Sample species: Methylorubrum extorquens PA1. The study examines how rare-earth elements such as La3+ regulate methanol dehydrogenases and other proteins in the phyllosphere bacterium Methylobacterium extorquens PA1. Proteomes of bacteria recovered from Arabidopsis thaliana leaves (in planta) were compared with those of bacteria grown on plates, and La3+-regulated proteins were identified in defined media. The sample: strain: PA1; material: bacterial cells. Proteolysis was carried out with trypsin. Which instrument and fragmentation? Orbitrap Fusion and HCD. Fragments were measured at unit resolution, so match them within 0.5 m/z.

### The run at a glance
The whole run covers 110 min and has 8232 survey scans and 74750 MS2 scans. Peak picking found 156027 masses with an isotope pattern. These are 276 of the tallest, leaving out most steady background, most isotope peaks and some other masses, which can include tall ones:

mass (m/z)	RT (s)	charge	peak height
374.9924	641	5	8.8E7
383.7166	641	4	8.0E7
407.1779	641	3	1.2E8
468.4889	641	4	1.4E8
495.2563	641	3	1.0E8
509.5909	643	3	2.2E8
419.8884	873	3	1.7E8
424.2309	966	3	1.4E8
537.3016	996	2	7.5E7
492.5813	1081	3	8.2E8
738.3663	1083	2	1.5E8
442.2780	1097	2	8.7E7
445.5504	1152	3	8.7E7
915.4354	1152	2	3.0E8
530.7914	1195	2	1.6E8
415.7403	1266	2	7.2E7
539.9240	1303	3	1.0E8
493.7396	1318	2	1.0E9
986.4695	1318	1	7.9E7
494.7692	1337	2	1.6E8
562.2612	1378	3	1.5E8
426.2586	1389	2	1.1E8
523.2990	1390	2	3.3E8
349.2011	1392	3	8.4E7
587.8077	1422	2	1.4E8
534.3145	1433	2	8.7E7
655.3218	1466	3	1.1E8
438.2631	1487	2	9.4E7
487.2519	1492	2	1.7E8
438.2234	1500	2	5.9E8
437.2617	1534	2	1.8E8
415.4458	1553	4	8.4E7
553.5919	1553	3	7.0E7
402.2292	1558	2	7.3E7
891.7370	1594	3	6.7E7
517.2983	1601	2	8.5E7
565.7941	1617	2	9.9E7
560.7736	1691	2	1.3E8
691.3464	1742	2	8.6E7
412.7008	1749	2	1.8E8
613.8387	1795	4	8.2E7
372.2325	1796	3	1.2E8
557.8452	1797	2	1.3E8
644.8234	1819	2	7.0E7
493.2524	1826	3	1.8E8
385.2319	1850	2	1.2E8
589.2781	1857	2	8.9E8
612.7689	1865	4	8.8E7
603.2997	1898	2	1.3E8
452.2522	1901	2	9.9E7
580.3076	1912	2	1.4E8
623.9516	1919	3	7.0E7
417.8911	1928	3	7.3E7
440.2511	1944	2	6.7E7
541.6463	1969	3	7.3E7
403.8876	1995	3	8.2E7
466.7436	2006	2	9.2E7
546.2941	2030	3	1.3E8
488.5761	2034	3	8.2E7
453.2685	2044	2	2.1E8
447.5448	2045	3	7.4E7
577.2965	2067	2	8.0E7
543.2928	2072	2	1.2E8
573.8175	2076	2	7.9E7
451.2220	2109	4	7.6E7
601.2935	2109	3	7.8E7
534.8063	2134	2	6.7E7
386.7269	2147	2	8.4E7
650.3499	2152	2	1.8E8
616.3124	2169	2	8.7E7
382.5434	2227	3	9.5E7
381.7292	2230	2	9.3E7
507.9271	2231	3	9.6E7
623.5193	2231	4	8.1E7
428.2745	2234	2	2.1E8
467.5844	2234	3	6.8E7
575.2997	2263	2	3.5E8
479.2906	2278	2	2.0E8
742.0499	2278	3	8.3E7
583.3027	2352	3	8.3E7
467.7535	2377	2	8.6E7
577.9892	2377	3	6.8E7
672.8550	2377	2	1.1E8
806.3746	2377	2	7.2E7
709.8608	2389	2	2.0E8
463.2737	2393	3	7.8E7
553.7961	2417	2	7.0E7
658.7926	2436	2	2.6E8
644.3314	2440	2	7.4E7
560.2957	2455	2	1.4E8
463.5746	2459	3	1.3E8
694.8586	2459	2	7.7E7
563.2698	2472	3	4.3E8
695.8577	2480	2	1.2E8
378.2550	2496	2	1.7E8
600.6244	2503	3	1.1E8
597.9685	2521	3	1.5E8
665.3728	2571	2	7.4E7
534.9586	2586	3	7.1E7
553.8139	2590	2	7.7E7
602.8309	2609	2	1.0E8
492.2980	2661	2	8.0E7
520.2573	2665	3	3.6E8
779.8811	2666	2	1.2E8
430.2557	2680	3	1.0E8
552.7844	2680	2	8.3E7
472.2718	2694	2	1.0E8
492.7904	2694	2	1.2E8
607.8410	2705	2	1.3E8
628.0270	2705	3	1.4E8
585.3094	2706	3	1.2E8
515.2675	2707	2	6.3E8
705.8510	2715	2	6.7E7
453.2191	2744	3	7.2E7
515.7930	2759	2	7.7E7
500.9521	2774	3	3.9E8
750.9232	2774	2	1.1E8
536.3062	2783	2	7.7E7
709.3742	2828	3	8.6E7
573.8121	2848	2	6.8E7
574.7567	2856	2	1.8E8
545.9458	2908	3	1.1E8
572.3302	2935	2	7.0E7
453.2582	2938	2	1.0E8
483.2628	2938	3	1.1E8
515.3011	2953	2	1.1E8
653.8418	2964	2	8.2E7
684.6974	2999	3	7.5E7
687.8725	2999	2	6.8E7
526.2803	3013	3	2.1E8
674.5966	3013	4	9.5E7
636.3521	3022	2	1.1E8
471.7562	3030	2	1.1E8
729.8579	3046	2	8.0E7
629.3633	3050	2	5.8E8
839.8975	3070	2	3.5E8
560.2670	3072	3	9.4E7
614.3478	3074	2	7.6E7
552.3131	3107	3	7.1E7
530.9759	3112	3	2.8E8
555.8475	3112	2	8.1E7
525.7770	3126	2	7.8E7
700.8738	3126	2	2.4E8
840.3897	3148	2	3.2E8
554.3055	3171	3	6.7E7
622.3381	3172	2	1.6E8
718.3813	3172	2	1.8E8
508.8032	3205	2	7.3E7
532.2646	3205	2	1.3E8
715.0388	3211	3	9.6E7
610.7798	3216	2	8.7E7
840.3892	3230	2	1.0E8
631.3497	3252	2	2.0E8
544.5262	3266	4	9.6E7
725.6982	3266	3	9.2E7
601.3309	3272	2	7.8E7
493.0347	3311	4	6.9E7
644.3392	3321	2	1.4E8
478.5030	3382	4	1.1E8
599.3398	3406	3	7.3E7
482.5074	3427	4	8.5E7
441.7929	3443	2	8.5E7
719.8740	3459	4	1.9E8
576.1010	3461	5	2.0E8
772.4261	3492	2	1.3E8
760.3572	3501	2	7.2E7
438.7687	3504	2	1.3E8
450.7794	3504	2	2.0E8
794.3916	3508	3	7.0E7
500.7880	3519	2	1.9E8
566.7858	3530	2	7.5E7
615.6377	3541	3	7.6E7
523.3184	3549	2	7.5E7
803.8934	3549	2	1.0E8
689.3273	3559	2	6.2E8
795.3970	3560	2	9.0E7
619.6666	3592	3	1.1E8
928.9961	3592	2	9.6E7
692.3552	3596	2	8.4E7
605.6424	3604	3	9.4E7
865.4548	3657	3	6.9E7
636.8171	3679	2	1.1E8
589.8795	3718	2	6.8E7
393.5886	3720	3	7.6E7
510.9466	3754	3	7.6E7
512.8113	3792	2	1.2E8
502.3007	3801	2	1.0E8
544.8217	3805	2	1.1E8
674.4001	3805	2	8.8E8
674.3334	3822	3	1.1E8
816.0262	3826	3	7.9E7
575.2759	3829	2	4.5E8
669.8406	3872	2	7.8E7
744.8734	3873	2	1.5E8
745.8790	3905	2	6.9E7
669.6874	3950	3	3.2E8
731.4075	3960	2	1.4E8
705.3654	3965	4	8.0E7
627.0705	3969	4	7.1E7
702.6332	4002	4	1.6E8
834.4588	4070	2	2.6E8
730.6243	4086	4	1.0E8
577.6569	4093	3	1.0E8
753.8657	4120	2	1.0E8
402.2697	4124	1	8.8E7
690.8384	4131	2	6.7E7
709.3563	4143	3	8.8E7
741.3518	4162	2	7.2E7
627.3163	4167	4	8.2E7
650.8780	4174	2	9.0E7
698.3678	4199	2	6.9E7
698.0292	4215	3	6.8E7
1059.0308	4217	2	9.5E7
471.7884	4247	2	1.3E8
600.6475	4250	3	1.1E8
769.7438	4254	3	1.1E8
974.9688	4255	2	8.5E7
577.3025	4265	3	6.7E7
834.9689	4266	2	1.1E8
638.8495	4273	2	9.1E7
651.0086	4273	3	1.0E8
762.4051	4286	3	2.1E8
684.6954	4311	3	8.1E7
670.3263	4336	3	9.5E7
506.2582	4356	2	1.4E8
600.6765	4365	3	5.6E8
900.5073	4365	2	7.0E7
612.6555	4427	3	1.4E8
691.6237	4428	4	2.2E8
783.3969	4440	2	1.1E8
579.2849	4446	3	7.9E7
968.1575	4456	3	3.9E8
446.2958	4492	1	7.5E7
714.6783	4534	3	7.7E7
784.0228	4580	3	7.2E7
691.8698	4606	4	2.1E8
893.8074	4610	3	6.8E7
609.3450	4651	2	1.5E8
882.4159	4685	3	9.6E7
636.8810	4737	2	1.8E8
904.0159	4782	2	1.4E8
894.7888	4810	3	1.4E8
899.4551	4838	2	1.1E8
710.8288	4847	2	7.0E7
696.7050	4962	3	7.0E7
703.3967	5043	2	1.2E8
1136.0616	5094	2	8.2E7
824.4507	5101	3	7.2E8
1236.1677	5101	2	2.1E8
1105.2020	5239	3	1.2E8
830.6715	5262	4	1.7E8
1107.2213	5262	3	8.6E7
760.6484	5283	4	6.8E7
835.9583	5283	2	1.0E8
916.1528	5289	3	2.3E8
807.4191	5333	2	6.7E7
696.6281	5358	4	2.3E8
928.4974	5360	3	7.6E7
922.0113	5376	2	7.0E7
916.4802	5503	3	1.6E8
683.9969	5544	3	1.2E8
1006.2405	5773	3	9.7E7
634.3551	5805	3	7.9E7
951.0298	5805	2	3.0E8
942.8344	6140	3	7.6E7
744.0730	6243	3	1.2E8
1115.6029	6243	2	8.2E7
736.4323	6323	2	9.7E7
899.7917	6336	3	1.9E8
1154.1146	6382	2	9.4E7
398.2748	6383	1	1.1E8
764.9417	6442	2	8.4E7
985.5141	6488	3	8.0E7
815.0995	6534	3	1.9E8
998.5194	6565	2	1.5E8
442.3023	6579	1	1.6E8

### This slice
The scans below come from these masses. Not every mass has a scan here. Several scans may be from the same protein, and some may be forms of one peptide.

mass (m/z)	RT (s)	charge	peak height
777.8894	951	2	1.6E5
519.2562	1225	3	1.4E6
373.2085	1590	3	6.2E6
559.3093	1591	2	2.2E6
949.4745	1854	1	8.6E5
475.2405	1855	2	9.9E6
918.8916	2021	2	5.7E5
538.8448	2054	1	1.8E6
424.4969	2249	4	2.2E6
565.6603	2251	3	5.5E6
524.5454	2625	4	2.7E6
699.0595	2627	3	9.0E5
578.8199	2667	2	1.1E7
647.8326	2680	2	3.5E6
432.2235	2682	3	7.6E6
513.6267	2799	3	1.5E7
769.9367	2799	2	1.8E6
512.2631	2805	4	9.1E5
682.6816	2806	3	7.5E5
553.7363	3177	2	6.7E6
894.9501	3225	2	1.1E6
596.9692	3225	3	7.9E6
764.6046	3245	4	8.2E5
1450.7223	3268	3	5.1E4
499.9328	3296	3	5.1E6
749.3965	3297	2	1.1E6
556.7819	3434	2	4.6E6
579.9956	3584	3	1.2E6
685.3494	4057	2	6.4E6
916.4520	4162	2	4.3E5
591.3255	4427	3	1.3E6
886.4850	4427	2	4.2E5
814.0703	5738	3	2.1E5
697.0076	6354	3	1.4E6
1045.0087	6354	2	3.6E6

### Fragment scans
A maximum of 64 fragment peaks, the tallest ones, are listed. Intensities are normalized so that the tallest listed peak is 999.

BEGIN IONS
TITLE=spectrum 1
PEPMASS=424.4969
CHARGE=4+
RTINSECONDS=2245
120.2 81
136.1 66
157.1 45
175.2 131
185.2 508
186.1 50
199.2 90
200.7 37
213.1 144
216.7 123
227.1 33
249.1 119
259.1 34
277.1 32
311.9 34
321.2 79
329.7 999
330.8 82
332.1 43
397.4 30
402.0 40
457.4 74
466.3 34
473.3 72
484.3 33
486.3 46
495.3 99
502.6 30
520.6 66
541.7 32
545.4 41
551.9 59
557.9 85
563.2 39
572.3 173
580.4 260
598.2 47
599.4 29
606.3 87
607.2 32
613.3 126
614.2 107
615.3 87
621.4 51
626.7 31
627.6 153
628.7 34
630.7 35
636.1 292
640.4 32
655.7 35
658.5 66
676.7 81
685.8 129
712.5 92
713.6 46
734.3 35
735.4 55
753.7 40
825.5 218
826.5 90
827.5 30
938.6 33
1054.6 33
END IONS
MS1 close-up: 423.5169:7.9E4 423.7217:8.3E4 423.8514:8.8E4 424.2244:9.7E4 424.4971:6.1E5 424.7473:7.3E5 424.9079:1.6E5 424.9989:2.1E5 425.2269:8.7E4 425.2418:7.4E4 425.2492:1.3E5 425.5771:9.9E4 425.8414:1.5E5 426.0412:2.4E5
Matched peaks: 175.2 y(1), 185.2 a(2), 213.1 b(2), 216.7 y(3)++, 329.7 y(8)+++ or y(5)++, 495.3 y(13)+++, 636.1 y(11)++, 640.4 y(5)-H2O, 658.5 y(5), 685.8 y(12)++
Top candidate: VILVGNLGRDPETRR
Reliability: 0.98

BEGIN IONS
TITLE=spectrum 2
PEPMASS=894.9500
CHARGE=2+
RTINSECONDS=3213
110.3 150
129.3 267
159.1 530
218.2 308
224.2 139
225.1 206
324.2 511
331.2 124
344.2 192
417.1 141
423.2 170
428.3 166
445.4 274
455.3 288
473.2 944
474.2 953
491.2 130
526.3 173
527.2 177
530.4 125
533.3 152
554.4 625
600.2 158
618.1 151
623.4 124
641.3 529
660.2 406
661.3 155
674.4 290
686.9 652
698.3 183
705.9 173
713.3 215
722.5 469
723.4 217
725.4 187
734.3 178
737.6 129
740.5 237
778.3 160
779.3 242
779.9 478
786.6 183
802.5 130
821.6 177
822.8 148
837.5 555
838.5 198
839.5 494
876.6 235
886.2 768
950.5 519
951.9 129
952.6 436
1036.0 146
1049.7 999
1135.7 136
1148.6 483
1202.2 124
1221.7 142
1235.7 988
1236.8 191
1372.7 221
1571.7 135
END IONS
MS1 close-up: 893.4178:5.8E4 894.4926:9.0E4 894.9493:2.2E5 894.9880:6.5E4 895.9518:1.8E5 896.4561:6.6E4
Matched peaks: 110.3 immonium H, 129.3 y(1)-H2O, 159.1 immonium W, 218.2 y(2), 331.2 y(3), 417.1 b(3), 428.3 y(4)-NH3, 445.4 y(4), 526.3 a(4), 554.4 b(4), 623.4 b(5)-H2O, 641.3 b(5), 674.4 y(6), 686.9 y(12)++, 722.5 b(6)-H2O, 723.4 b(6)-H2O iso1, 740.5 b(6), 779.9 y(13)++, 786.6 b(13)++, 821.6 b(7)-H2O, 837.5 y(7), 838.5 y(7) iso1, 839.5 b(7), 886.2 prec-H2O++, 950.5 y(8), 952.6 b(8), 1049.7 y(9), 1148.6 y(10), 1235.7 y(11), 1236.8 y(11) iso1, 1372.7 y(12), 1571.7 b(13)
Top candidate: TEWHSVVIYNDNLAK
Reliability: 0.99

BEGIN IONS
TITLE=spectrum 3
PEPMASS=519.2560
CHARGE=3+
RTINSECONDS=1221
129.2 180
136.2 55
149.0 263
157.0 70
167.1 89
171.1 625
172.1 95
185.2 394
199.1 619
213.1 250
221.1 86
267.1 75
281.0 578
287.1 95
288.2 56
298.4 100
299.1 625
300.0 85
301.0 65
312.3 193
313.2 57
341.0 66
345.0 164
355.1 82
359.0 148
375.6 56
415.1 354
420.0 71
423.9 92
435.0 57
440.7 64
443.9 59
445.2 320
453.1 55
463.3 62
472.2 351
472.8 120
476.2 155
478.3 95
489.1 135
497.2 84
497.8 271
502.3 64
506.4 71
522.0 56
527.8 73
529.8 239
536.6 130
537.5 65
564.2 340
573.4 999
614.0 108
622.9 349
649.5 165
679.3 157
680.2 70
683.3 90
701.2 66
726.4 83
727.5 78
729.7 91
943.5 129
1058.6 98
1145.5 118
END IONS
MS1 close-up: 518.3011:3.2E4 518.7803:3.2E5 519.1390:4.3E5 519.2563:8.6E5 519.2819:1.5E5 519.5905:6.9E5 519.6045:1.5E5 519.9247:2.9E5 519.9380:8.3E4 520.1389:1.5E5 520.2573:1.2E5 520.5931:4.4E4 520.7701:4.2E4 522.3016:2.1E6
Matched peaks: 171.1 a(2), 199.1 b(2), 312.3 b(3), 355.1 y(7)-NH3++ or y(7)-H2O++, 443.9 y(8)++, 445.2 y(4), 463.3 y(9)-H2O++, 472.2 y(9)++, 529.8 y(10)++, 564.2 y(5)-H2O or y(11)-H2O++, 573.4 y(11)++, 614.0 y(12)-H2O++, 622.9 y(12)++, 679.3 y(13)++, 726.4 y(7), 943.5 y(9), 1058.6 y(10), 1145.5 y(11)
Top candidate: VVIVSN[Deamidated]GC[Carbamidomethyl]GSHPNSK
Reliability: 0.99

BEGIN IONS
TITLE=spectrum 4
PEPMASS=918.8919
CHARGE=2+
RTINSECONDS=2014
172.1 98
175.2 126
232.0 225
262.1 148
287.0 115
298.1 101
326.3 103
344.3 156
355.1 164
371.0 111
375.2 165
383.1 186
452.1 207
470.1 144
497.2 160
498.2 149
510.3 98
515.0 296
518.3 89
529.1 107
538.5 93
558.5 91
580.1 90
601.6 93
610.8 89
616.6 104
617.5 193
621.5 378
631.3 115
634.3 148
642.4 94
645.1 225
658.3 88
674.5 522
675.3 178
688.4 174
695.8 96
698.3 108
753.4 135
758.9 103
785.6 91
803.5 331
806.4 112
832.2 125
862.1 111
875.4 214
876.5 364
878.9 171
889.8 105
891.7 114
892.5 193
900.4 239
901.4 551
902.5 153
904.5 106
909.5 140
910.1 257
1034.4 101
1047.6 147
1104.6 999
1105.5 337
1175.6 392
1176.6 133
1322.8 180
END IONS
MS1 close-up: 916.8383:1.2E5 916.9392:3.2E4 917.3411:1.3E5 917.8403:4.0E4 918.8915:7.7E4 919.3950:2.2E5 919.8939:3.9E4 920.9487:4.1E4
Matched peaks: no assignments
Top candidate: no confident match

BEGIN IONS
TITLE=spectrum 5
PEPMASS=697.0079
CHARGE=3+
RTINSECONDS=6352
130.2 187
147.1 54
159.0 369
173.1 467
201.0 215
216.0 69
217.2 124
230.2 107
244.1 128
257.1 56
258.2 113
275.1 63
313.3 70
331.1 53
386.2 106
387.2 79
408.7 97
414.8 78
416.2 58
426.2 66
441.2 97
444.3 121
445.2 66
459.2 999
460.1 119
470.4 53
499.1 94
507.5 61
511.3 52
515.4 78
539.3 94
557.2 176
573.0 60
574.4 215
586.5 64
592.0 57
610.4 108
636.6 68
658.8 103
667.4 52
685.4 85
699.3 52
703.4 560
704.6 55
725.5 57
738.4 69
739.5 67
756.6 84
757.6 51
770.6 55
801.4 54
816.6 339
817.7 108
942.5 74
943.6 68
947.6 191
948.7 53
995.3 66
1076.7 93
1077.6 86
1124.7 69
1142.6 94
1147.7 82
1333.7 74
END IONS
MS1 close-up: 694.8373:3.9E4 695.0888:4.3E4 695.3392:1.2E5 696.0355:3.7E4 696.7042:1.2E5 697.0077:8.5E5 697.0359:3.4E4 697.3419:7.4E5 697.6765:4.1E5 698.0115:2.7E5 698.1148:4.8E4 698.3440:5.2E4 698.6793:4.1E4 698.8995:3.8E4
Matched peaks: 130.2 y(1)-NH3, 147.1 y(1), 159.0 immonium W, 173.1 a(2), 201.0 b(2), 230.2 a(3) or y(4)++, 258.2 b(3), 275.1 y(2), 408.7 y(7)++, 426.2 b(4)-H2O, 441.2 y(4)-H2O, 444.3 b(4), 459.2 y(4), 460.1 y(4) iso1, 507.5 b(9)++, 557.2 b(5) or y(5)-NH3, 574.4 y(5) or y(10)++, 610.4 b(6)-H2O, 667.4 y(11)++, 703.4 y(6), 704.6 y(6) iso1, 738.4 b(7)-H2O, 756.6 b(7), 757.6 b(7) iso1, 816.6 y(7), 817.7 y(7) iso1, 942.5 b(8), 947.6 y(8), 948.7 y(8) iso1, 1076.7 y(9), 1142.6 b(10), 1147.7 y(10), 1333.7 y(11)
Top candidate: TVGWIAQWAEMIEDPSQK
Reliability: 0.99

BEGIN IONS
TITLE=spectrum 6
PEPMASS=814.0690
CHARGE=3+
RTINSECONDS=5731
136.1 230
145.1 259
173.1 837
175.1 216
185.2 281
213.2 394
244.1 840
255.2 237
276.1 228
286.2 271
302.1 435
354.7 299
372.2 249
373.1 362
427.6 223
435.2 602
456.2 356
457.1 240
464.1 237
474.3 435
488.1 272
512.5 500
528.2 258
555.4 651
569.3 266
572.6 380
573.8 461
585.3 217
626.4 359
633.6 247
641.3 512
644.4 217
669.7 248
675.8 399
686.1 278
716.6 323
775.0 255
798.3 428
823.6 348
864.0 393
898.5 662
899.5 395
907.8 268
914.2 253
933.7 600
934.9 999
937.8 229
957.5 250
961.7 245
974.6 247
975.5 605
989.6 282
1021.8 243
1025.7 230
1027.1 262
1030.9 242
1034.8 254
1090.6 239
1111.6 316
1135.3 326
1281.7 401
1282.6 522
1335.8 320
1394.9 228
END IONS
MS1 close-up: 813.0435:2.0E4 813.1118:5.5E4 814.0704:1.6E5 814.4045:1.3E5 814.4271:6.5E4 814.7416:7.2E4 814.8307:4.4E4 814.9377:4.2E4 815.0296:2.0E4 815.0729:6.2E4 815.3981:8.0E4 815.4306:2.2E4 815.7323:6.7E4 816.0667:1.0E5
Matched peaks: 173.1 b(1), 175.1 y(1), 244.1 b(2), 373.1 b(3), 435.2 y(3), 456.2 b(4)-H2O, 474.3 b(4), 572.6 y(4), 626.4 b(6)-H2O, 641.3 y(11)++, 644.4 b(6), 669.7 b(19)+++, 798.3 y(14)++, 934.9 b(18)++ or y(17)++, 1025.7 y(19)-H2O++, 1034.8 y(19)++, 1111.6 y(9), 1281.7 y(11), 1394.9 y(12)
Top candidate: [Carbamyl]-EAETVAAMAELGLSSEHVHFLR
Reliability: 0.90

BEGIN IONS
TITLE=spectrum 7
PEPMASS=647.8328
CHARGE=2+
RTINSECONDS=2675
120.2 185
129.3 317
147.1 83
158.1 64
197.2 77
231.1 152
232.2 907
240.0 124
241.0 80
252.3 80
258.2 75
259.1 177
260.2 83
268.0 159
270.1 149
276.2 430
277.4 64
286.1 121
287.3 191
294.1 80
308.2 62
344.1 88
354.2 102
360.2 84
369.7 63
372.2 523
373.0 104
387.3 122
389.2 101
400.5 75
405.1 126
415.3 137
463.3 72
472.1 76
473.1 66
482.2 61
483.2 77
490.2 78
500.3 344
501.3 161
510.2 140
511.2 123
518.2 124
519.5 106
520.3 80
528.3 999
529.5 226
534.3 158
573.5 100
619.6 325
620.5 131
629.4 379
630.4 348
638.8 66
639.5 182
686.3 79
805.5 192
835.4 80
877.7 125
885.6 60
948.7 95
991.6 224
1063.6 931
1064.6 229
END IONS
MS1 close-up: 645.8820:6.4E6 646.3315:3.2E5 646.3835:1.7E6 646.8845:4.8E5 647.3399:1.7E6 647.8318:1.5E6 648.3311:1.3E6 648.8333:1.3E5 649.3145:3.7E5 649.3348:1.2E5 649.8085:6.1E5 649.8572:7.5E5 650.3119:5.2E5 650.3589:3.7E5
Matched peaks: 158.1 y(1)-NH3, 232.2 y(2), 276.2 a(2), 286.1 b(2)-H2O, 287.3 b(2)-NH3 or y(5)++, 344.1 b(3)-NH3, 472.1 b(4)-H2O, 490.2 b(4), 573.5 y(5), 638.8 prec-H2O++, 805.5 y(7), 835.4 b(7), 948.7 b(8), 991.6 y(9), 1063.6 b(9), 1064.6 b(9) iso1
Top candidate: FRGEMTILDGR
Reliability: 0.98

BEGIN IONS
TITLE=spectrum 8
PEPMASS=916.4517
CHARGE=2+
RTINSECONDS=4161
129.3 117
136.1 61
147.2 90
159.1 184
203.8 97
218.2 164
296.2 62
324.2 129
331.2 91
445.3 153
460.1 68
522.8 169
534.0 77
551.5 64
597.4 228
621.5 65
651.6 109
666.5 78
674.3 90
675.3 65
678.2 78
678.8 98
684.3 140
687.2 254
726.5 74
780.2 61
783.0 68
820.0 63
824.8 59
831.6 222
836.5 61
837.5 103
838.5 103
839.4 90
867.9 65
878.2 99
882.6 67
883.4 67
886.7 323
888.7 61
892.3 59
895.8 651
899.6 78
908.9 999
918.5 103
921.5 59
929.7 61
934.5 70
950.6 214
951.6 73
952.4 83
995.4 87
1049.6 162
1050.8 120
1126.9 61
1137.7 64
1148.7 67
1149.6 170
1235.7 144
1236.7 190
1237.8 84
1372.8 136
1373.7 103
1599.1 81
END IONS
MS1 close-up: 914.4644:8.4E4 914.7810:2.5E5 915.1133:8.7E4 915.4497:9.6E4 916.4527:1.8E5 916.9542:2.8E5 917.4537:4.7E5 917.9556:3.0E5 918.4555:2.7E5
Compared with scan 2, the neutral mass is about 43.00 Da heavier. The peaks in common include that scan's y(7), y(8), y(9), y(10), y(11), y(12), y(12)++ and y(13)++. Shifted by that mass: that scan's b(3) to 460.1, b(4) to 597.4, b(5) to 684.3, b(7) to 882.6, b(8) to 995.4.
Matched peaks: 136.1 immonium Y, 147.2 y(1), 159.1 immonium W, 218.2 y(2), 331.2 y(3), 445.3 y(4), 460.1 b(3), 597.4 b(4), 666.5 b(5)-H2O, 674.3 y(6), 684.3 b(5), 687.2 y(12)++, 780.2 y(13)++, 837.5 y(7), 882.6 b(7), 950.6 y(8), 951.6 y(8) iso1, 995.4 b(8), 1049.6 y(9), 1050.8 y(9) iso1, 1148.7 y(10), 1235.7 y(11), 1372.8 y(12), 1373.7 y(12) iso1
Top candidate: [Carbamyl]-TEWHSVVIYNDNLAK
Reliability: 0.85

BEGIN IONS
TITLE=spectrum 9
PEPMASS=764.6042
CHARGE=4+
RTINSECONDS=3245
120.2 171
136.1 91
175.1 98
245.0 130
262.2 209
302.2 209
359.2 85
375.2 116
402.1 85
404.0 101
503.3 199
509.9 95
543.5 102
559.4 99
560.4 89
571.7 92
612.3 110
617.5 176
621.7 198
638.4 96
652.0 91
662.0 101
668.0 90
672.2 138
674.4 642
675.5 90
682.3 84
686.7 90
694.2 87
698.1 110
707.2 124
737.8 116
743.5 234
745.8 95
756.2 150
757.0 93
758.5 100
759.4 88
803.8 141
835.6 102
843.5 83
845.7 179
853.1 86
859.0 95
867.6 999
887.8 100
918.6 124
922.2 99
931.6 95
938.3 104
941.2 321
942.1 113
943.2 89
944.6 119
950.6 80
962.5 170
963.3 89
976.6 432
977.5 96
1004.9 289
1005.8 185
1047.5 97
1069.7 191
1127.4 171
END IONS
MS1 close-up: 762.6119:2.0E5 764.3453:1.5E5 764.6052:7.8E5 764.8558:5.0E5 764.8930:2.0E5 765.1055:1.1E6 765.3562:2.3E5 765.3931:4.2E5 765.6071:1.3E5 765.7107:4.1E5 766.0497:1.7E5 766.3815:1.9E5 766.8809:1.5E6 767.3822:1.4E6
Matched peaks: 120.2 immonium F, 175.1 y(1), 262.2 y(2), 375.2 y(3), 503.3 y(4), 617.5 y(6), 662.0 y(13)++, 674.4 y(7), 675.5 y(7) iso1, 835.6 b(7), 867.6 b(18)++, 918.6 y(9), 941.2 b(19)++, 976.6 b(20)++, 1004.9 b(21)++, 1047.5 y(10), 1069.7 b(22)++, 1127.4 b(23)++
Top candidate: FRGEMTILDGRGGGGGGDFAGEDEGGGQISR
Reliability: 0.99

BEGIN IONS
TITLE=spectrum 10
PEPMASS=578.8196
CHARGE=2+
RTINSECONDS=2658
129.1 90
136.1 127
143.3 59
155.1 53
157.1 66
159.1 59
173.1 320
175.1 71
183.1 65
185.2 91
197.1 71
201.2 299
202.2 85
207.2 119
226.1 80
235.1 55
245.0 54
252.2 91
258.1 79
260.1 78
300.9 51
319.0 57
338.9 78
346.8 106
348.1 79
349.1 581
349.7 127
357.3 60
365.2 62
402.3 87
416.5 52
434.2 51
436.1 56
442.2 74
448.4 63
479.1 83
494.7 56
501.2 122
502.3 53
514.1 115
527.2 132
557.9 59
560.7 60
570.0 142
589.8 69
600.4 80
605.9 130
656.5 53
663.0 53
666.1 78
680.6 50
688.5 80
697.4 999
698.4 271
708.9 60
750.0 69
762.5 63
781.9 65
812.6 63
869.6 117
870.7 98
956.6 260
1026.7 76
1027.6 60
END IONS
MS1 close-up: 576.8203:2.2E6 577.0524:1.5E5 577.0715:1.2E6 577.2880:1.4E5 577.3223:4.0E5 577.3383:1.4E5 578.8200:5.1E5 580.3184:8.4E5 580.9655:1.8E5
Matched peaks: 157.1 y(1)-H2O, 173.1 a(2), 175.1 y(1), 183.1 b(2)-H2O, 201.2 b(2), 300.9 y(5)++, 349.1 y(6)++, 402.3 y(3), 442.2 b(5)-H2O, 479.1 y(9)++, 570.0 prec-H2O++, 600.4 y(5), 697.4 y(6), 698.4 y(6) iso1, 812.6 y(7), 869.6 y(8), 956.6 y(9)
Top candidate: LSSGDPVVNLR
Reliability: 0.99

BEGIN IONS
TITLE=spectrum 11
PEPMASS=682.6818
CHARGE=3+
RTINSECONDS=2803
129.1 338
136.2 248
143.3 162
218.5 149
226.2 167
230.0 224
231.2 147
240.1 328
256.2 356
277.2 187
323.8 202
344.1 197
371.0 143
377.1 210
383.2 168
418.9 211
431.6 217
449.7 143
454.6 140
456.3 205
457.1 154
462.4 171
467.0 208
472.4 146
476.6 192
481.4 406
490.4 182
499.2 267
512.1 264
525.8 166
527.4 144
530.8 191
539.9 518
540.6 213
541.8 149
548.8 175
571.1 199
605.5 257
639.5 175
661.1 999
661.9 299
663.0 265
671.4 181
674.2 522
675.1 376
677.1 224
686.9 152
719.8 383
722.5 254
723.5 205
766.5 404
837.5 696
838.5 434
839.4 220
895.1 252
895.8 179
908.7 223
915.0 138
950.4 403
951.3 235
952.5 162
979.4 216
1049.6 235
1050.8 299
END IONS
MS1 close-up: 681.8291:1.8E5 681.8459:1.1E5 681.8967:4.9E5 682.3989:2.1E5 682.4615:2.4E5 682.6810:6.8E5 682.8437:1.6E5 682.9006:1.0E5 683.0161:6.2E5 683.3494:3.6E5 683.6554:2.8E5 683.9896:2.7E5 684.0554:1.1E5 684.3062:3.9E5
Compared with scan 2, this peptide measures about 257.14 Da heavier. The peaks in common include that scan's y(7) and y(9). Shifted by that mass, divided by the ion's charge: that scan's b(13)++ to 915.0 (b(15)++ here).
Matched peaks: 129.1 y(1)-H2O, 230.0 a(2), 240.1 b(2)-H2O, 449.7 b(7)++, 499.2 b(8)++, 539.9 b(9)-H2O++, 548.8 b(9)++, 605.5 b(10)++, 674.2 y(6) or b(5), 686.9 b(11)++ or y(12)++, 837.5 y(7), 838.5 y(7) iso1, 895.1 y(15)++, 915.0 b(15)++, 950.4 y(8) or b(16)++, 979.4 b(8)-H2O, 1049.6 y(9)
Top candidate: EKTEWHSVVIYNDNLAK
Reliability: 0.99

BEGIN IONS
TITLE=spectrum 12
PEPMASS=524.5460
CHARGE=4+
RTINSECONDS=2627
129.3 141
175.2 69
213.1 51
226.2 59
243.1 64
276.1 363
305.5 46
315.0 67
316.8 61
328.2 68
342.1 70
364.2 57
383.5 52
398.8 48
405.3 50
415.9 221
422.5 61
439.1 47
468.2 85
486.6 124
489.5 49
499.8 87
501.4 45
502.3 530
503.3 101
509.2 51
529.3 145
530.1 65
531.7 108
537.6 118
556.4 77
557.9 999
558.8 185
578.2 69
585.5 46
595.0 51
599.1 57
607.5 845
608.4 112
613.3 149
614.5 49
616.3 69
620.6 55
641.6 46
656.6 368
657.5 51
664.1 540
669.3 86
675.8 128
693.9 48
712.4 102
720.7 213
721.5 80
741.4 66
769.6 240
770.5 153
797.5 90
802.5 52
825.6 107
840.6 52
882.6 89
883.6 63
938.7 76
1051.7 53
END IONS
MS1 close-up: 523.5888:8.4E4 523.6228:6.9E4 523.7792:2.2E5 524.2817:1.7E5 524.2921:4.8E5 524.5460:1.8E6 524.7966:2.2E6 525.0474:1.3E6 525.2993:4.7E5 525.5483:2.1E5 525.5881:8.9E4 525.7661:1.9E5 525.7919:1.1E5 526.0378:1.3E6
Matched peaks: 129.3 b(2), 175.2 y(1), 276.1 y(2), 405.3 y(3), 415.9 y(7)++, 502.3 y(4), 503.3 y(4) iso1, 529.3 y(9)++ or a(6), 557.9 y(10)++, 607.5 y(11)++, 656.6 b(7), 657.5 b(7) iso1, 664.1 y(12)++, 675.8 y(19)+++, 720.7 y(13)++, 769.6 b(8), 770.5 b(8) iso1, 797.5 b(16)++, 882.6 b(9), 883.6 b(9) iso1
Top candidate: AGSVNKVILVGNLGRDPETR
Reliability: 0.99

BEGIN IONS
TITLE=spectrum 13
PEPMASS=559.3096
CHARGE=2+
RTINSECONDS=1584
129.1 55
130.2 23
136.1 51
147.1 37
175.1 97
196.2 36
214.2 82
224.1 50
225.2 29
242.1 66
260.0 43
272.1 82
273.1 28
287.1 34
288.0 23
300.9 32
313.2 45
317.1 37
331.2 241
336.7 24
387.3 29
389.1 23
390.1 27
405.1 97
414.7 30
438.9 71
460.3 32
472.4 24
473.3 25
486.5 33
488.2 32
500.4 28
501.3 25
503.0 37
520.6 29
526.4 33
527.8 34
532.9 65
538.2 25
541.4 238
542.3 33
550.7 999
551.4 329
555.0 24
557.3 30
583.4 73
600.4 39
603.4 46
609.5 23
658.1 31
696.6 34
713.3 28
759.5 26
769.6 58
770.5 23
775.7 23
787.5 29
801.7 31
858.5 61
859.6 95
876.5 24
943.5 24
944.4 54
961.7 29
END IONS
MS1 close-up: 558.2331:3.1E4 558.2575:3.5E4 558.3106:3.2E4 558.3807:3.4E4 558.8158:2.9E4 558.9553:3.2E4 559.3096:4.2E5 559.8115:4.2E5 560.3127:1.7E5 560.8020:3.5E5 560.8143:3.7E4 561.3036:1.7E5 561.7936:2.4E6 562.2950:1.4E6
Matched peaks: 136.1 immonium Y, 175.1 y(1), 214.2 a(2), 224.1 b(2)-H2O, 242.1 b(2), 272.1 y(4)++, 313.2 y(2)-H2O, 331.2 y(2), 405.1 b(3), 550.7 prec-H2O++, 557.3 b(5)-H2O, 583.4 y(5)-NH3, 713.3 y(6), 787.5 b(7), 876.5 y(7), 943.5 b(8)
Top candidate: QLYIGPDRR
Reliability: 0.98

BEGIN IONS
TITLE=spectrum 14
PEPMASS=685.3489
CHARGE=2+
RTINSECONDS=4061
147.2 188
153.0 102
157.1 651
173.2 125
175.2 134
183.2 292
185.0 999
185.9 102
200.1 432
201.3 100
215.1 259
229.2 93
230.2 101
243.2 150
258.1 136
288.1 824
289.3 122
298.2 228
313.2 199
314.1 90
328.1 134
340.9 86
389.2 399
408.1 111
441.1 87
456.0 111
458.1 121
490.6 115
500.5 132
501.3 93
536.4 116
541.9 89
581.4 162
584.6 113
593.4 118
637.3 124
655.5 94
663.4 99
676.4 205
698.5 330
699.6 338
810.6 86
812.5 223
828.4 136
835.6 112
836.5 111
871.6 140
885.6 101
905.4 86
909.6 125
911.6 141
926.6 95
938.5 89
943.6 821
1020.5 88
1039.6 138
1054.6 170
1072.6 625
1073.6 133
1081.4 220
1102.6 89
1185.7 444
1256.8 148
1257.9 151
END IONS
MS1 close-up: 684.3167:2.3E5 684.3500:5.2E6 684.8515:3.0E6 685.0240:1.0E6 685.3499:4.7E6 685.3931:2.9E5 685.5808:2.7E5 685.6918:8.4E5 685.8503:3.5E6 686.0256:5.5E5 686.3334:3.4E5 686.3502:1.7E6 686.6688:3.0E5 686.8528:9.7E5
Matched peaks: 147.2 y(1), 157.1 a(2), 185.0 b(2), 298.2 b(3), 389.2 y(3), 536.4 y(4), 593.4 y(9)++, 676.4 prec-H2O++, 699.6 y(5), 828.4 y(6), 943.6 y(7), 1054.6 y(8)-H2O, 1072.6 y(8), 1073.6 y(8) iso1, 1185.7 y(9), 1256.8 y(10)
Top candidate: IALEDEYFIEK
Reliability: 0.99

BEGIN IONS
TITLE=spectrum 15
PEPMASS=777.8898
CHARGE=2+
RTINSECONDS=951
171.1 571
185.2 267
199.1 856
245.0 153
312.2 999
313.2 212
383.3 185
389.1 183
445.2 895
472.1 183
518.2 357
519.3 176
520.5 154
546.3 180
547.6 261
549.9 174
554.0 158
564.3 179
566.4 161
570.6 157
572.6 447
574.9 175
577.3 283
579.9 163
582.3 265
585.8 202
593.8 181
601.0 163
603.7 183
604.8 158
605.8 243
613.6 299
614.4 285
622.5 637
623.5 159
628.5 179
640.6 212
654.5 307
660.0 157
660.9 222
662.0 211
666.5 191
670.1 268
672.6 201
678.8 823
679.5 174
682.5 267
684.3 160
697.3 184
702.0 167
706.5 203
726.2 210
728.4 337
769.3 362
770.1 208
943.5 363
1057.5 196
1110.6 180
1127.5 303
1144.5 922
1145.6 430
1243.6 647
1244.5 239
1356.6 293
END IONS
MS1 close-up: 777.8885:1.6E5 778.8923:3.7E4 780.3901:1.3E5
Against scan 3, this peptide measures about 0.98 Da lighter. The peaks in common include scan 3's b(2), b(3), y(4), y(7), y(9) and y(12)++.
Matched peaks: 171.1 a(2), 199.1 b(2), 312.2 b(3), 383.3 a(4), 445.2 y(4), 564.3 y(5)-H2O, 572.6 y(11)++, 582.3 y(5), 622.5 y(12)++, 678.8 y(13)++, 726.2 y(7), 728.4 y(14)++, 769.3 prec-H2O++, 943.5 y(9), 1057.5 y(10), 1110.6 b(11), 1127.5 y(11)-NH3, 1144.5 y(11), 1145.6 y(11) iso1, 1243.6 y(12), 1244.5 y(12) iso1, 1356.6 y(13)
Top candidate: VVIVSNGC[Carbamidomethyl]GSHPNSK
Reliability: 0.99

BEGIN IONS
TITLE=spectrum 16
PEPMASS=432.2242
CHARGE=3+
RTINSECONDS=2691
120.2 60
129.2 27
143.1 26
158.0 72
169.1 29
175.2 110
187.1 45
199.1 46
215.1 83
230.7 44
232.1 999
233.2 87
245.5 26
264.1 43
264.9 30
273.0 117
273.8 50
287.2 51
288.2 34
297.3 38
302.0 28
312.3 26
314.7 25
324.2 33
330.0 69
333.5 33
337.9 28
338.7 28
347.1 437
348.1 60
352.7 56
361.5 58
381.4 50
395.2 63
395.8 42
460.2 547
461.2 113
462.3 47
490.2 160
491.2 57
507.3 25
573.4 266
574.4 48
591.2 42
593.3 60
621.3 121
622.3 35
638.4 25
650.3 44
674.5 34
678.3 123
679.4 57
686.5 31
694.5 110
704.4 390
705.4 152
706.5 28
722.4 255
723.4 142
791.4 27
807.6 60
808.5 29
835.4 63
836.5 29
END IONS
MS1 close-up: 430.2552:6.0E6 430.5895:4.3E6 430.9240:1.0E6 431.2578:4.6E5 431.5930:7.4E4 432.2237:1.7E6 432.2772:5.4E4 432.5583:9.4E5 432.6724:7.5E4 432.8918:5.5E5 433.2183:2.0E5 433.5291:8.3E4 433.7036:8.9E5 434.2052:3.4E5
The same neutral mass as scan 7, in a different charge state and at about the same time. Shared peaks include that scan's b(4), b(7), y(2) and y(5).
Matched peaks: 175.2 y(1), 215.1 y(2)-NH3, 232.1 y(2), 347.1 y(3), 460.2 y(4), 461.2 y(4) iso1, 490.2 b(4), 491.2 b(4) iso1, 573.4 y(5), 621.3 b(5), 622.3 b(5) iso1, 674.5 y(6), 704.4 b(6)-H2O, 705.4 b(6)-H2O iso1, 722.4 b(6), 723.4 b(6) iso1, 835.4 b(7), 836.5 b(7) iso1
Top candidate: FRGEMTILDGR
Reliability: 0.99

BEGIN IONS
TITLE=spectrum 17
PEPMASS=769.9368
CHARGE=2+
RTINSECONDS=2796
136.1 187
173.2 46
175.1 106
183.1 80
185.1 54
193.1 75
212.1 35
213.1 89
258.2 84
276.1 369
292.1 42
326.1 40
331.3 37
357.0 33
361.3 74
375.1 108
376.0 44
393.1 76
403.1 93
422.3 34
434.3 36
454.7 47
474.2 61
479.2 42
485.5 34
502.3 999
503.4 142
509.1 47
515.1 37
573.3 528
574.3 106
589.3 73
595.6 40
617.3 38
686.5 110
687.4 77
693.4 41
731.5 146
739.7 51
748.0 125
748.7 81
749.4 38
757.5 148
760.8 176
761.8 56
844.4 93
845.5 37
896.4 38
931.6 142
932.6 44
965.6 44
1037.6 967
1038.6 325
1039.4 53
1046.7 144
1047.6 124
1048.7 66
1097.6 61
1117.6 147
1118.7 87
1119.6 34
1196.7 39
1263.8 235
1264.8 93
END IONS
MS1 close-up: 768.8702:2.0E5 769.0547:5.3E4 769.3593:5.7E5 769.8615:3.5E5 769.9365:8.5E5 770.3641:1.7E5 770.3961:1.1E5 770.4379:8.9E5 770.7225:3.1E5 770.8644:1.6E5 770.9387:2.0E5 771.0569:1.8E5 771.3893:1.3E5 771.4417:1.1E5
Against scan 1, this peptide measures about 156.10 Da lighter. The peaks in common include that scan's b(2) and y(1). Shifted by that mass: scan 1's y(5) to 502.3 (y(4) here).
Matched peaks: 175.1 y(1), 185.1 a(2), 213.1 b(2), 258.2 y(2)-H2O, 276.1 y(2), 326.1 b(3), 502.3 y(4), 503.4 y(4) iso1, 617.3 y(5), 749.4 b(8)-NH3, 760.8 prec-H2O++, 1037.6 b(10), 1038.6 b(10) iso1, 1097.6 y(10)-NH3, 1117.6 b(11)-NH3, 1118.7 b(11)-NH3 iso1, 1196.7 y(11)-NH3, 1263.8 b(12), 1264.8 b(12) iso1
Top candidate: VILVGNLGRDPETR
Reliability: 0.90

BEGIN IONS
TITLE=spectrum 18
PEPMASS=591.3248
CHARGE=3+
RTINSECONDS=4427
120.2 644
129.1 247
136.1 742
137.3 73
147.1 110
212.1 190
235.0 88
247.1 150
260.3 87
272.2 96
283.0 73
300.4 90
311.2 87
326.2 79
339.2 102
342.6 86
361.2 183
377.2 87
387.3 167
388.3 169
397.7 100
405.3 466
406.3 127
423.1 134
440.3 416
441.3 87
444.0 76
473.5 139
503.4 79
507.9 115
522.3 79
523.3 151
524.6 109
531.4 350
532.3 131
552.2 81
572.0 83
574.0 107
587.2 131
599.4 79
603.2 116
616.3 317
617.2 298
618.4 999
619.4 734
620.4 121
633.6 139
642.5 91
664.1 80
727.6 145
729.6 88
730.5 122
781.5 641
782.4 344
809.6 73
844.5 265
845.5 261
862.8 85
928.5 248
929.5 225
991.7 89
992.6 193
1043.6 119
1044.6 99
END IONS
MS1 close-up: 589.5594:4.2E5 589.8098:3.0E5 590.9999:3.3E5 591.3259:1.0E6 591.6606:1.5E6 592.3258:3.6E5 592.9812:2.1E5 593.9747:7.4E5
Matched peaks: 120.2 immonium F, 129.1 y(1)-H2O, 136.1 immonium Y, 147.1 y(1), 260.3 y(2), 361.2 y(3), 377.2 a(3), 387.3 b(3)-H2O, 405.3 b(3), 406.3 b(3) iso1, 522.3 y(9)++, 531.4 y(5), 532.3 y(5) iso1, 599.4 b(5)-NH3, 616.3 b(5), 618.4 y(6), 781.5 y(7), 782.4 y(7) iso1, 844.5 b(7), 928.5 y(8), 1043.6 y(9), 1044.6 y(9) iso1
Top candidate: KLYPNIDFYSGITLK
Reliability: 0.99

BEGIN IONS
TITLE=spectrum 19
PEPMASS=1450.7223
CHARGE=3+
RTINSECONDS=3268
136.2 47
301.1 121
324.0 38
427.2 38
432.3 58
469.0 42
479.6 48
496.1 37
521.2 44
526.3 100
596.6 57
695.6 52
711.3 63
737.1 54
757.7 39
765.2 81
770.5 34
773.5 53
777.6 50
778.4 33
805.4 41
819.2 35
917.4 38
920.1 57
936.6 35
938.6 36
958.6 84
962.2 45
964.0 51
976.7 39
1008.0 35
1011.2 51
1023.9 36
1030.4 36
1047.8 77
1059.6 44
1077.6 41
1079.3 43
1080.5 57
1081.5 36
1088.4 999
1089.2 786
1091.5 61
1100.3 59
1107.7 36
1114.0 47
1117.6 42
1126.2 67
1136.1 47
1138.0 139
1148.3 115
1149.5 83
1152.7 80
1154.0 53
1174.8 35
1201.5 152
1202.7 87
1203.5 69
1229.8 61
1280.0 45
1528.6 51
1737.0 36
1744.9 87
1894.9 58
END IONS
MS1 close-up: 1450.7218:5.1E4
Matched peaks: no assignments
Top candidate: unassigned

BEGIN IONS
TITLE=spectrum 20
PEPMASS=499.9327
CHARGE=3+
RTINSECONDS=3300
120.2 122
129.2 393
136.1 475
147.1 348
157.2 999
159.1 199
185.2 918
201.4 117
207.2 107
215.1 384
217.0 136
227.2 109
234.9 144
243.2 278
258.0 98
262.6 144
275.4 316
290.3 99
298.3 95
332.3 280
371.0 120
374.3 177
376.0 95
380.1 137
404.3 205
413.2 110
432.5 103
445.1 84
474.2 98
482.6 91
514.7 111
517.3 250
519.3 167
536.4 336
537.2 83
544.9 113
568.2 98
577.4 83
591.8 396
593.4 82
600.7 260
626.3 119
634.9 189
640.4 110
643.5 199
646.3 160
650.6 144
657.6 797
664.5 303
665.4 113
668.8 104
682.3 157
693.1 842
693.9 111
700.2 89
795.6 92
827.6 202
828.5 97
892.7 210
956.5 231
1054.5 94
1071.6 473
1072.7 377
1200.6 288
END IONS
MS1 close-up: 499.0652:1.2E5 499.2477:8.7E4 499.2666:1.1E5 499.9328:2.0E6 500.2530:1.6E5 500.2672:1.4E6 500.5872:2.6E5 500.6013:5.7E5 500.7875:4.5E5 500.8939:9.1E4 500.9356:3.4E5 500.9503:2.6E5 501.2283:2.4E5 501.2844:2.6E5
Compared with scan 14, this peptide measures about 128.09 Da heavier. Shared peaks include scan 14's b(2), b(3) and y(1). Moved by the same mass: scan 14's y(3) to 517.3 (y(4) here), y(4) to 664.5 (y(5) here), y(5) to 827.6 (y(6) here), y(6) to 956.5 (y(7) here), y(7) to 1071.6 (y(8) here).
Matched peaks: 120.2 immonium F, 129.2 y(1)-H2O, 136.1 immonium Y, 147.1 y(1), 157.2 a(2), 185.2 b(2), 275.4 y(2), 298.3 b(3), 404.3 y(3), 517.3 y(4), 536.4 y(8)++, 591.8 y(9)-H2O++, 657.6 y(10)++, 664.5 y(5), 665.4 y(5) iso1, 693.1 y(11)++, 827.6 y(6), 828.5 y(6) iso1, 956.5 y(7), 1071.6 y(8), 1072.7 y(8) iso1, 1200.6 y(9)
Top candidate: IALEDEYFIEKK
Reliability: 0.99

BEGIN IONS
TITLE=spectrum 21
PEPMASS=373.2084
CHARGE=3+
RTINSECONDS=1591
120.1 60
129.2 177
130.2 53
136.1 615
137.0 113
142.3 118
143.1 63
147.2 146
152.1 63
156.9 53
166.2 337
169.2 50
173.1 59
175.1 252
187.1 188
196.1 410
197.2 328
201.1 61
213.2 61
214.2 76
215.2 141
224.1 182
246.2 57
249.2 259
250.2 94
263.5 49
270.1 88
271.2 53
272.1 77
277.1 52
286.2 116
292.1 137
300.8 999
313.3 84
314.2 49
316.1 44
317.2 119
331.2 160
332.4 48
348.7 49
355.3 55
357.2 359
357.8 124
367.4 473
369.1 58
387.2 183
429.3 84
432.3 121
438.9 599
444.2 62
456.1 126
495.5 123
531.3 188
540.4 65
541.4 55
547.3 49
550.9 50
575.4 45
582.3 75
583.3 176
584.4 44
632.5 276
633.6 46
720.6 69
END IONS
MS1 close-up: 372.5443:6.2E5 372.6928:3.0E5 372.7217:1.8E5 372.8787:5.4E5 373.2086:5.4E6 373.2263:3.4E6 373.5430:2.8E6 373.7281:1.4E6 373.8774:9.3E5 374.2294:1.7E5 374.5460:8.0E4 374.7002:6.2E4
Matched peaks: 136.1 immonium Y, 166.2 y(2)++, 175.1 y(1), 214.2 a(2), 300.8 y(5)++, 313.3 y(2)-H2O, 331.2 y(2), 357.2 y(6)++, 367.4 prec-H2O+++, 387.2 b(3)-H2O, 429.3 y(3)-NH3, 438.9 y(7)++, 495.5 y(8)++, 575.4 b(5)
Top candidate: QLYIGPDRR
Reliability: 0.99

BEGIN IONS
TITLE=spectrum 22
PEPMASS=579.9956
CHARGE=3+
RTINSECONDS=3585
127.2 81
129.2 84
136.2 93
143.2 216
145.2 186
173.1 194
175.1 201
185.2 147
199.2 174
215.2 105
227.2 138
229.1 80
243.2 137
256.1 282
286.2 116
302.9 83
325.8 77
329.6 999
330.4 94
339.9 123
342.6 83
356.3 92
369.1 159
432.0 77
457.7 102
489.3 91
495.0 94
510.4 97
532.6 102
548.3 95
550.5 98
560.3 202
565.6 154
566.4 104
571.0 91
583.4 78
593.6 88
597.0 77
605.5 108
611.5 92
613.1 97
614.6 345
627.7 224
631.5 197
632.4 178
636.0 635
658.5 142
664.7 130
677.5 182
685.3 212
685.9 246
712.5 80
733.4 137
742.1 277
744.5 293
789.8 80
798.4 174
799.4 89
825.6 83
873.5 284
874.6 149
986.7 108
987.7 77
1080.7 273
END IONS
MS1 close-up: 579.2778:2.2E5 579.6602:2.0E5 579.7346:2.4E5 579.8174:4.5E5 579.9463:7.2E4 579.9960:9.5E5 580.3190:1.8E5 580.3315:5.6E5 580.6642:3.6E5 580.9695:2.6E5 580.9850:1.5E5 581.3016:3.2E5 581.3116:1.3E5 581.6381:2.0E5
Relative to scan 1, the neutral mass is about 43.01 Da heavier. The peaks in common include scan 1's y(1), y(5), y(11)++ and y(12)++. Shifted by that mass: scan 1's b(2) to 256.1.
Matched peaks: 143.2 b(1), 175.1 y(1), 256.1 b(2), 329.6 y(8)+++ or y(5)++, 369.1 b(3), 432.0 y(3), 550.5 y(9)++, 636.0 y(11)++, 658.5 y(5), 685.3 y(12)++, 742.1 y(13)++, 798.4 y(14)++, 1080.7 b(10)
Top candidate: [Carbamyl]-VILVGNLGRDPETRR
Reliability: 0.90

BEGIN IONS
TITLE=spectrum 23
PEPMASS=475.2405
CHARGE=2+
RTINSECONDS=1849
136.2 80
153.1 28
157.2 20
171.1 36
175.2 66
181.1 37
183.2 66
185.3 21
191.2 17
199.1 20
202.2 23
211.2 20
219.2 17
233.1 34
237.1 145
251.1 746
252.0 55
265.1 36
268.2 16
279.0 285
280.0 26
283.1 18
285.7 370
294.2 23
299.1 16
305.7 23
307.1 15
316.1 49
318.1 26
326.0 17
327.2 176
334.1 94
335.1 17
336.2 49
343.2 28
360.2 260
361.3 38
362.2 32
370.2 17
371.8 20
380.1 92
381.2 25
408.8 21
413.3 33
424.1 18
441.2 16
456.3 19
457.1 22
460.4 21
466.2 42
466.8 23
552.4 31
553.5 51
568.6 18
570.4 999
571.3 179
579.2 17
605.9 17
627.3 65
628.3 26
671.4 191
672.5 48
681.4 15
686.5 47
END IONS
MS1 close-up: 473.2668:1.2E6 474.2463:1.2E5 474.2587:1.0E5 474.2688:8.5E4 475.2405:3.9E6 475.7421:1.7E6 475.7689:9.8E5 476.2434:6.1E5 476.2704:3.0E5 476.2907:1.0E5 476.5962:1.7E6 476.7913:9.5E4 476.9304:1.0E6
Matched peaks: 136.2 immonium Y, 175.2 y(1), 237.1 y(4)++, 251.1 a(2), 279.0 b(2), 285.7 y(5)++, 327.2 y(6)-H2O++, 336.2 y(6)++, 343.2 y(3)-NH3, 360.2 y(3), 361.3 y(3) iso1, 380.1 b(3), 381.2 b(3) iso1, 570.4 y(5), 571.3 y(5) iso1, 671.4 y(6), 672.5 y(6) iso1
Top candidate: DYTPIGQR
Reliability: 0.98

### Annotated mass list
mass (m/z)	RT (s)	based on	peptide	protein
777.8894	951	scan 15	VVIVSNGC[Carbamidomethyl]GSHPNSK	PIG-L family deacetylase (A0AAX3WK83)
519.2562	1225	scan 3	VVIVSN[Deamidated]GC[Carbamidomethyl]GSHPNSK	PIG-L family deacetylase (A0AAX3WK83)
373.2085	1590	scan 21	QLYIGPDRR	gltA
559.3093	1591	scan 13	QLYIGPDRR	gltA
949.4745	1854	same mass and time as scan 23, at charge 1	DYTPIGQR	gltA
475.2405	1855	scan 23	DYTPIGQR	gltA
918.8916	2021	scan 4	unknown	-
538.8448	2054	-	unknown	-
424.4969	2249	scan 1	VILVGNLGRDPETRR	Single-stranded DNA-binding protein (B7L0Y9)
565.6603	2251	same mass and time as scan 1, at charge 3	VILVGNLGRDPETRR	Single-stranded DNA-binding protein (B7L0Y9)
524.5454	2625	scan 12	AGSVNKVILVGNLGRDPETR	Single-stranded DNA-binding protein (B7L0Y9)
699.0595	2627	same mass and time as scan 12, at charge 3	AGSVNKVILVGNLGRDPETR	Single-stranded DNA-binding protein (B7L0Y9)
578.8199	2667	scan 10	LSSGDPVVNLR	Single-stranded DNA-binding protein (B7L0Y9)
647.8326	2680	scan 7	FRGEMTILDGR	Single-stranded DNA-binding protein (B7L0Y9)
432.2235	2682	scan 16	FRGEMTILDGR	Single-stranded DNA-binding protein (B7L0Y9)
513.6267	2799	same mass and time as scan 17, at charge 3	VILVGNLGRDPETR	Single-stranded DNA-binding protein (B7L0Y9)
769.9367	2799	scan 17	VILVGNLGRDPETR	Single-stranded DNA-binding protein (B7L0Y9)
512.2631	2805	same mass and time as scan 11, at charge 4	EKTEWHSVVIYNDNLAK	Single-stranded DNA-binding protein (B7L0Y9)
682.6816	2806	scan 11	EKTEWHSVVIYNDNLAK	Single-stranded DNA-binding protein (B7L0Y9)
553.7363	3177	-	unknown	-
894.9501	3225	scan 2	TEWHSVVIYNDNLAK	Single-stranded DNA-binding protein (B7L0Y9)
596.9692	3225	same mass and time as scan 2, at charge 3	TEWHSVVIYNDNLAK	Single-stranded DNA-binding protein (B7L0Y9)
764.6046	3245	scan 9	FRGEMTILDGRGGGGGGDFAGEDEGGGQISR	Single-stranded DNA-binding protein (B7L0Y9)
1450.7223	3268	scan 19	unknown	-
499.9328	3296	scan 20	IALEDEYFIEKK	gltA
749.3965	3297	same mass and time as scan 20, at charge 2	IALEDEYFIEKK	gltA
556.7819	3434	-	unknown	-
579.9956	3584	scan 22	[Carbamyl]-VILVGNLGRDPETRR	Single-stranded DNA-binding protein (B7L0Y9)
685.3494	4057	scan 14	IALEDEYFIEK	gltA
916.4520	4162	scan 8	[Carbamyl]-TEWHSVVIYNDNLAK	Single-stranded DNA-binding protein (B7L0Y9)
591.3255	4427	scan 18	KLYPNIDFYSGITLK	gltA
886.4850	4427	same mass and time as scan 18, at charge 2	KLYPNIDFYSGITLK	gltA
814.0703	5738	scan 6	[Carbamyl]-EAETVAAMAELGLSSEHVHFLR	PIG-L family deacetylase (A0AAX3WK83)
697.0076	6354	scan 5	TVGWIAQWAEMIEDPSQK	gltA
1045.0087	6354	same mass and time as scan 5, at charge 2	TVGWIAQWAEMIEDPSQK	gltA

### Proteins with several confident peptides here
- Scans 1, 2, 7, 8, 9, 10, 11, 12, 16, 17 and 22: 8 peptides of Single-stranded DNA-binding protein (Mchl_2518, B7L0Y9, Methylorubrum extorquens). These scans cover residues 2-33, 50-66 and 107-137 of its 189 residues.
- Scans 3, 6 and 15: 2 peptides of PIG-L family deacetylase (KEC54_06950, A0AAX3WK83, Methylorubrum extorquens). These scans cover residues 58-72 and 84-105 of its 245 residues.
- Scans 5, 13, 14, 18, 20, 21 and 23: 6 peptides of Citrate synthase (gltA, A0A1S1NWJ6, Methylorubrum extorquens). These scans cover residues 346-371, 389-406 and 412-428 of its 429 residues.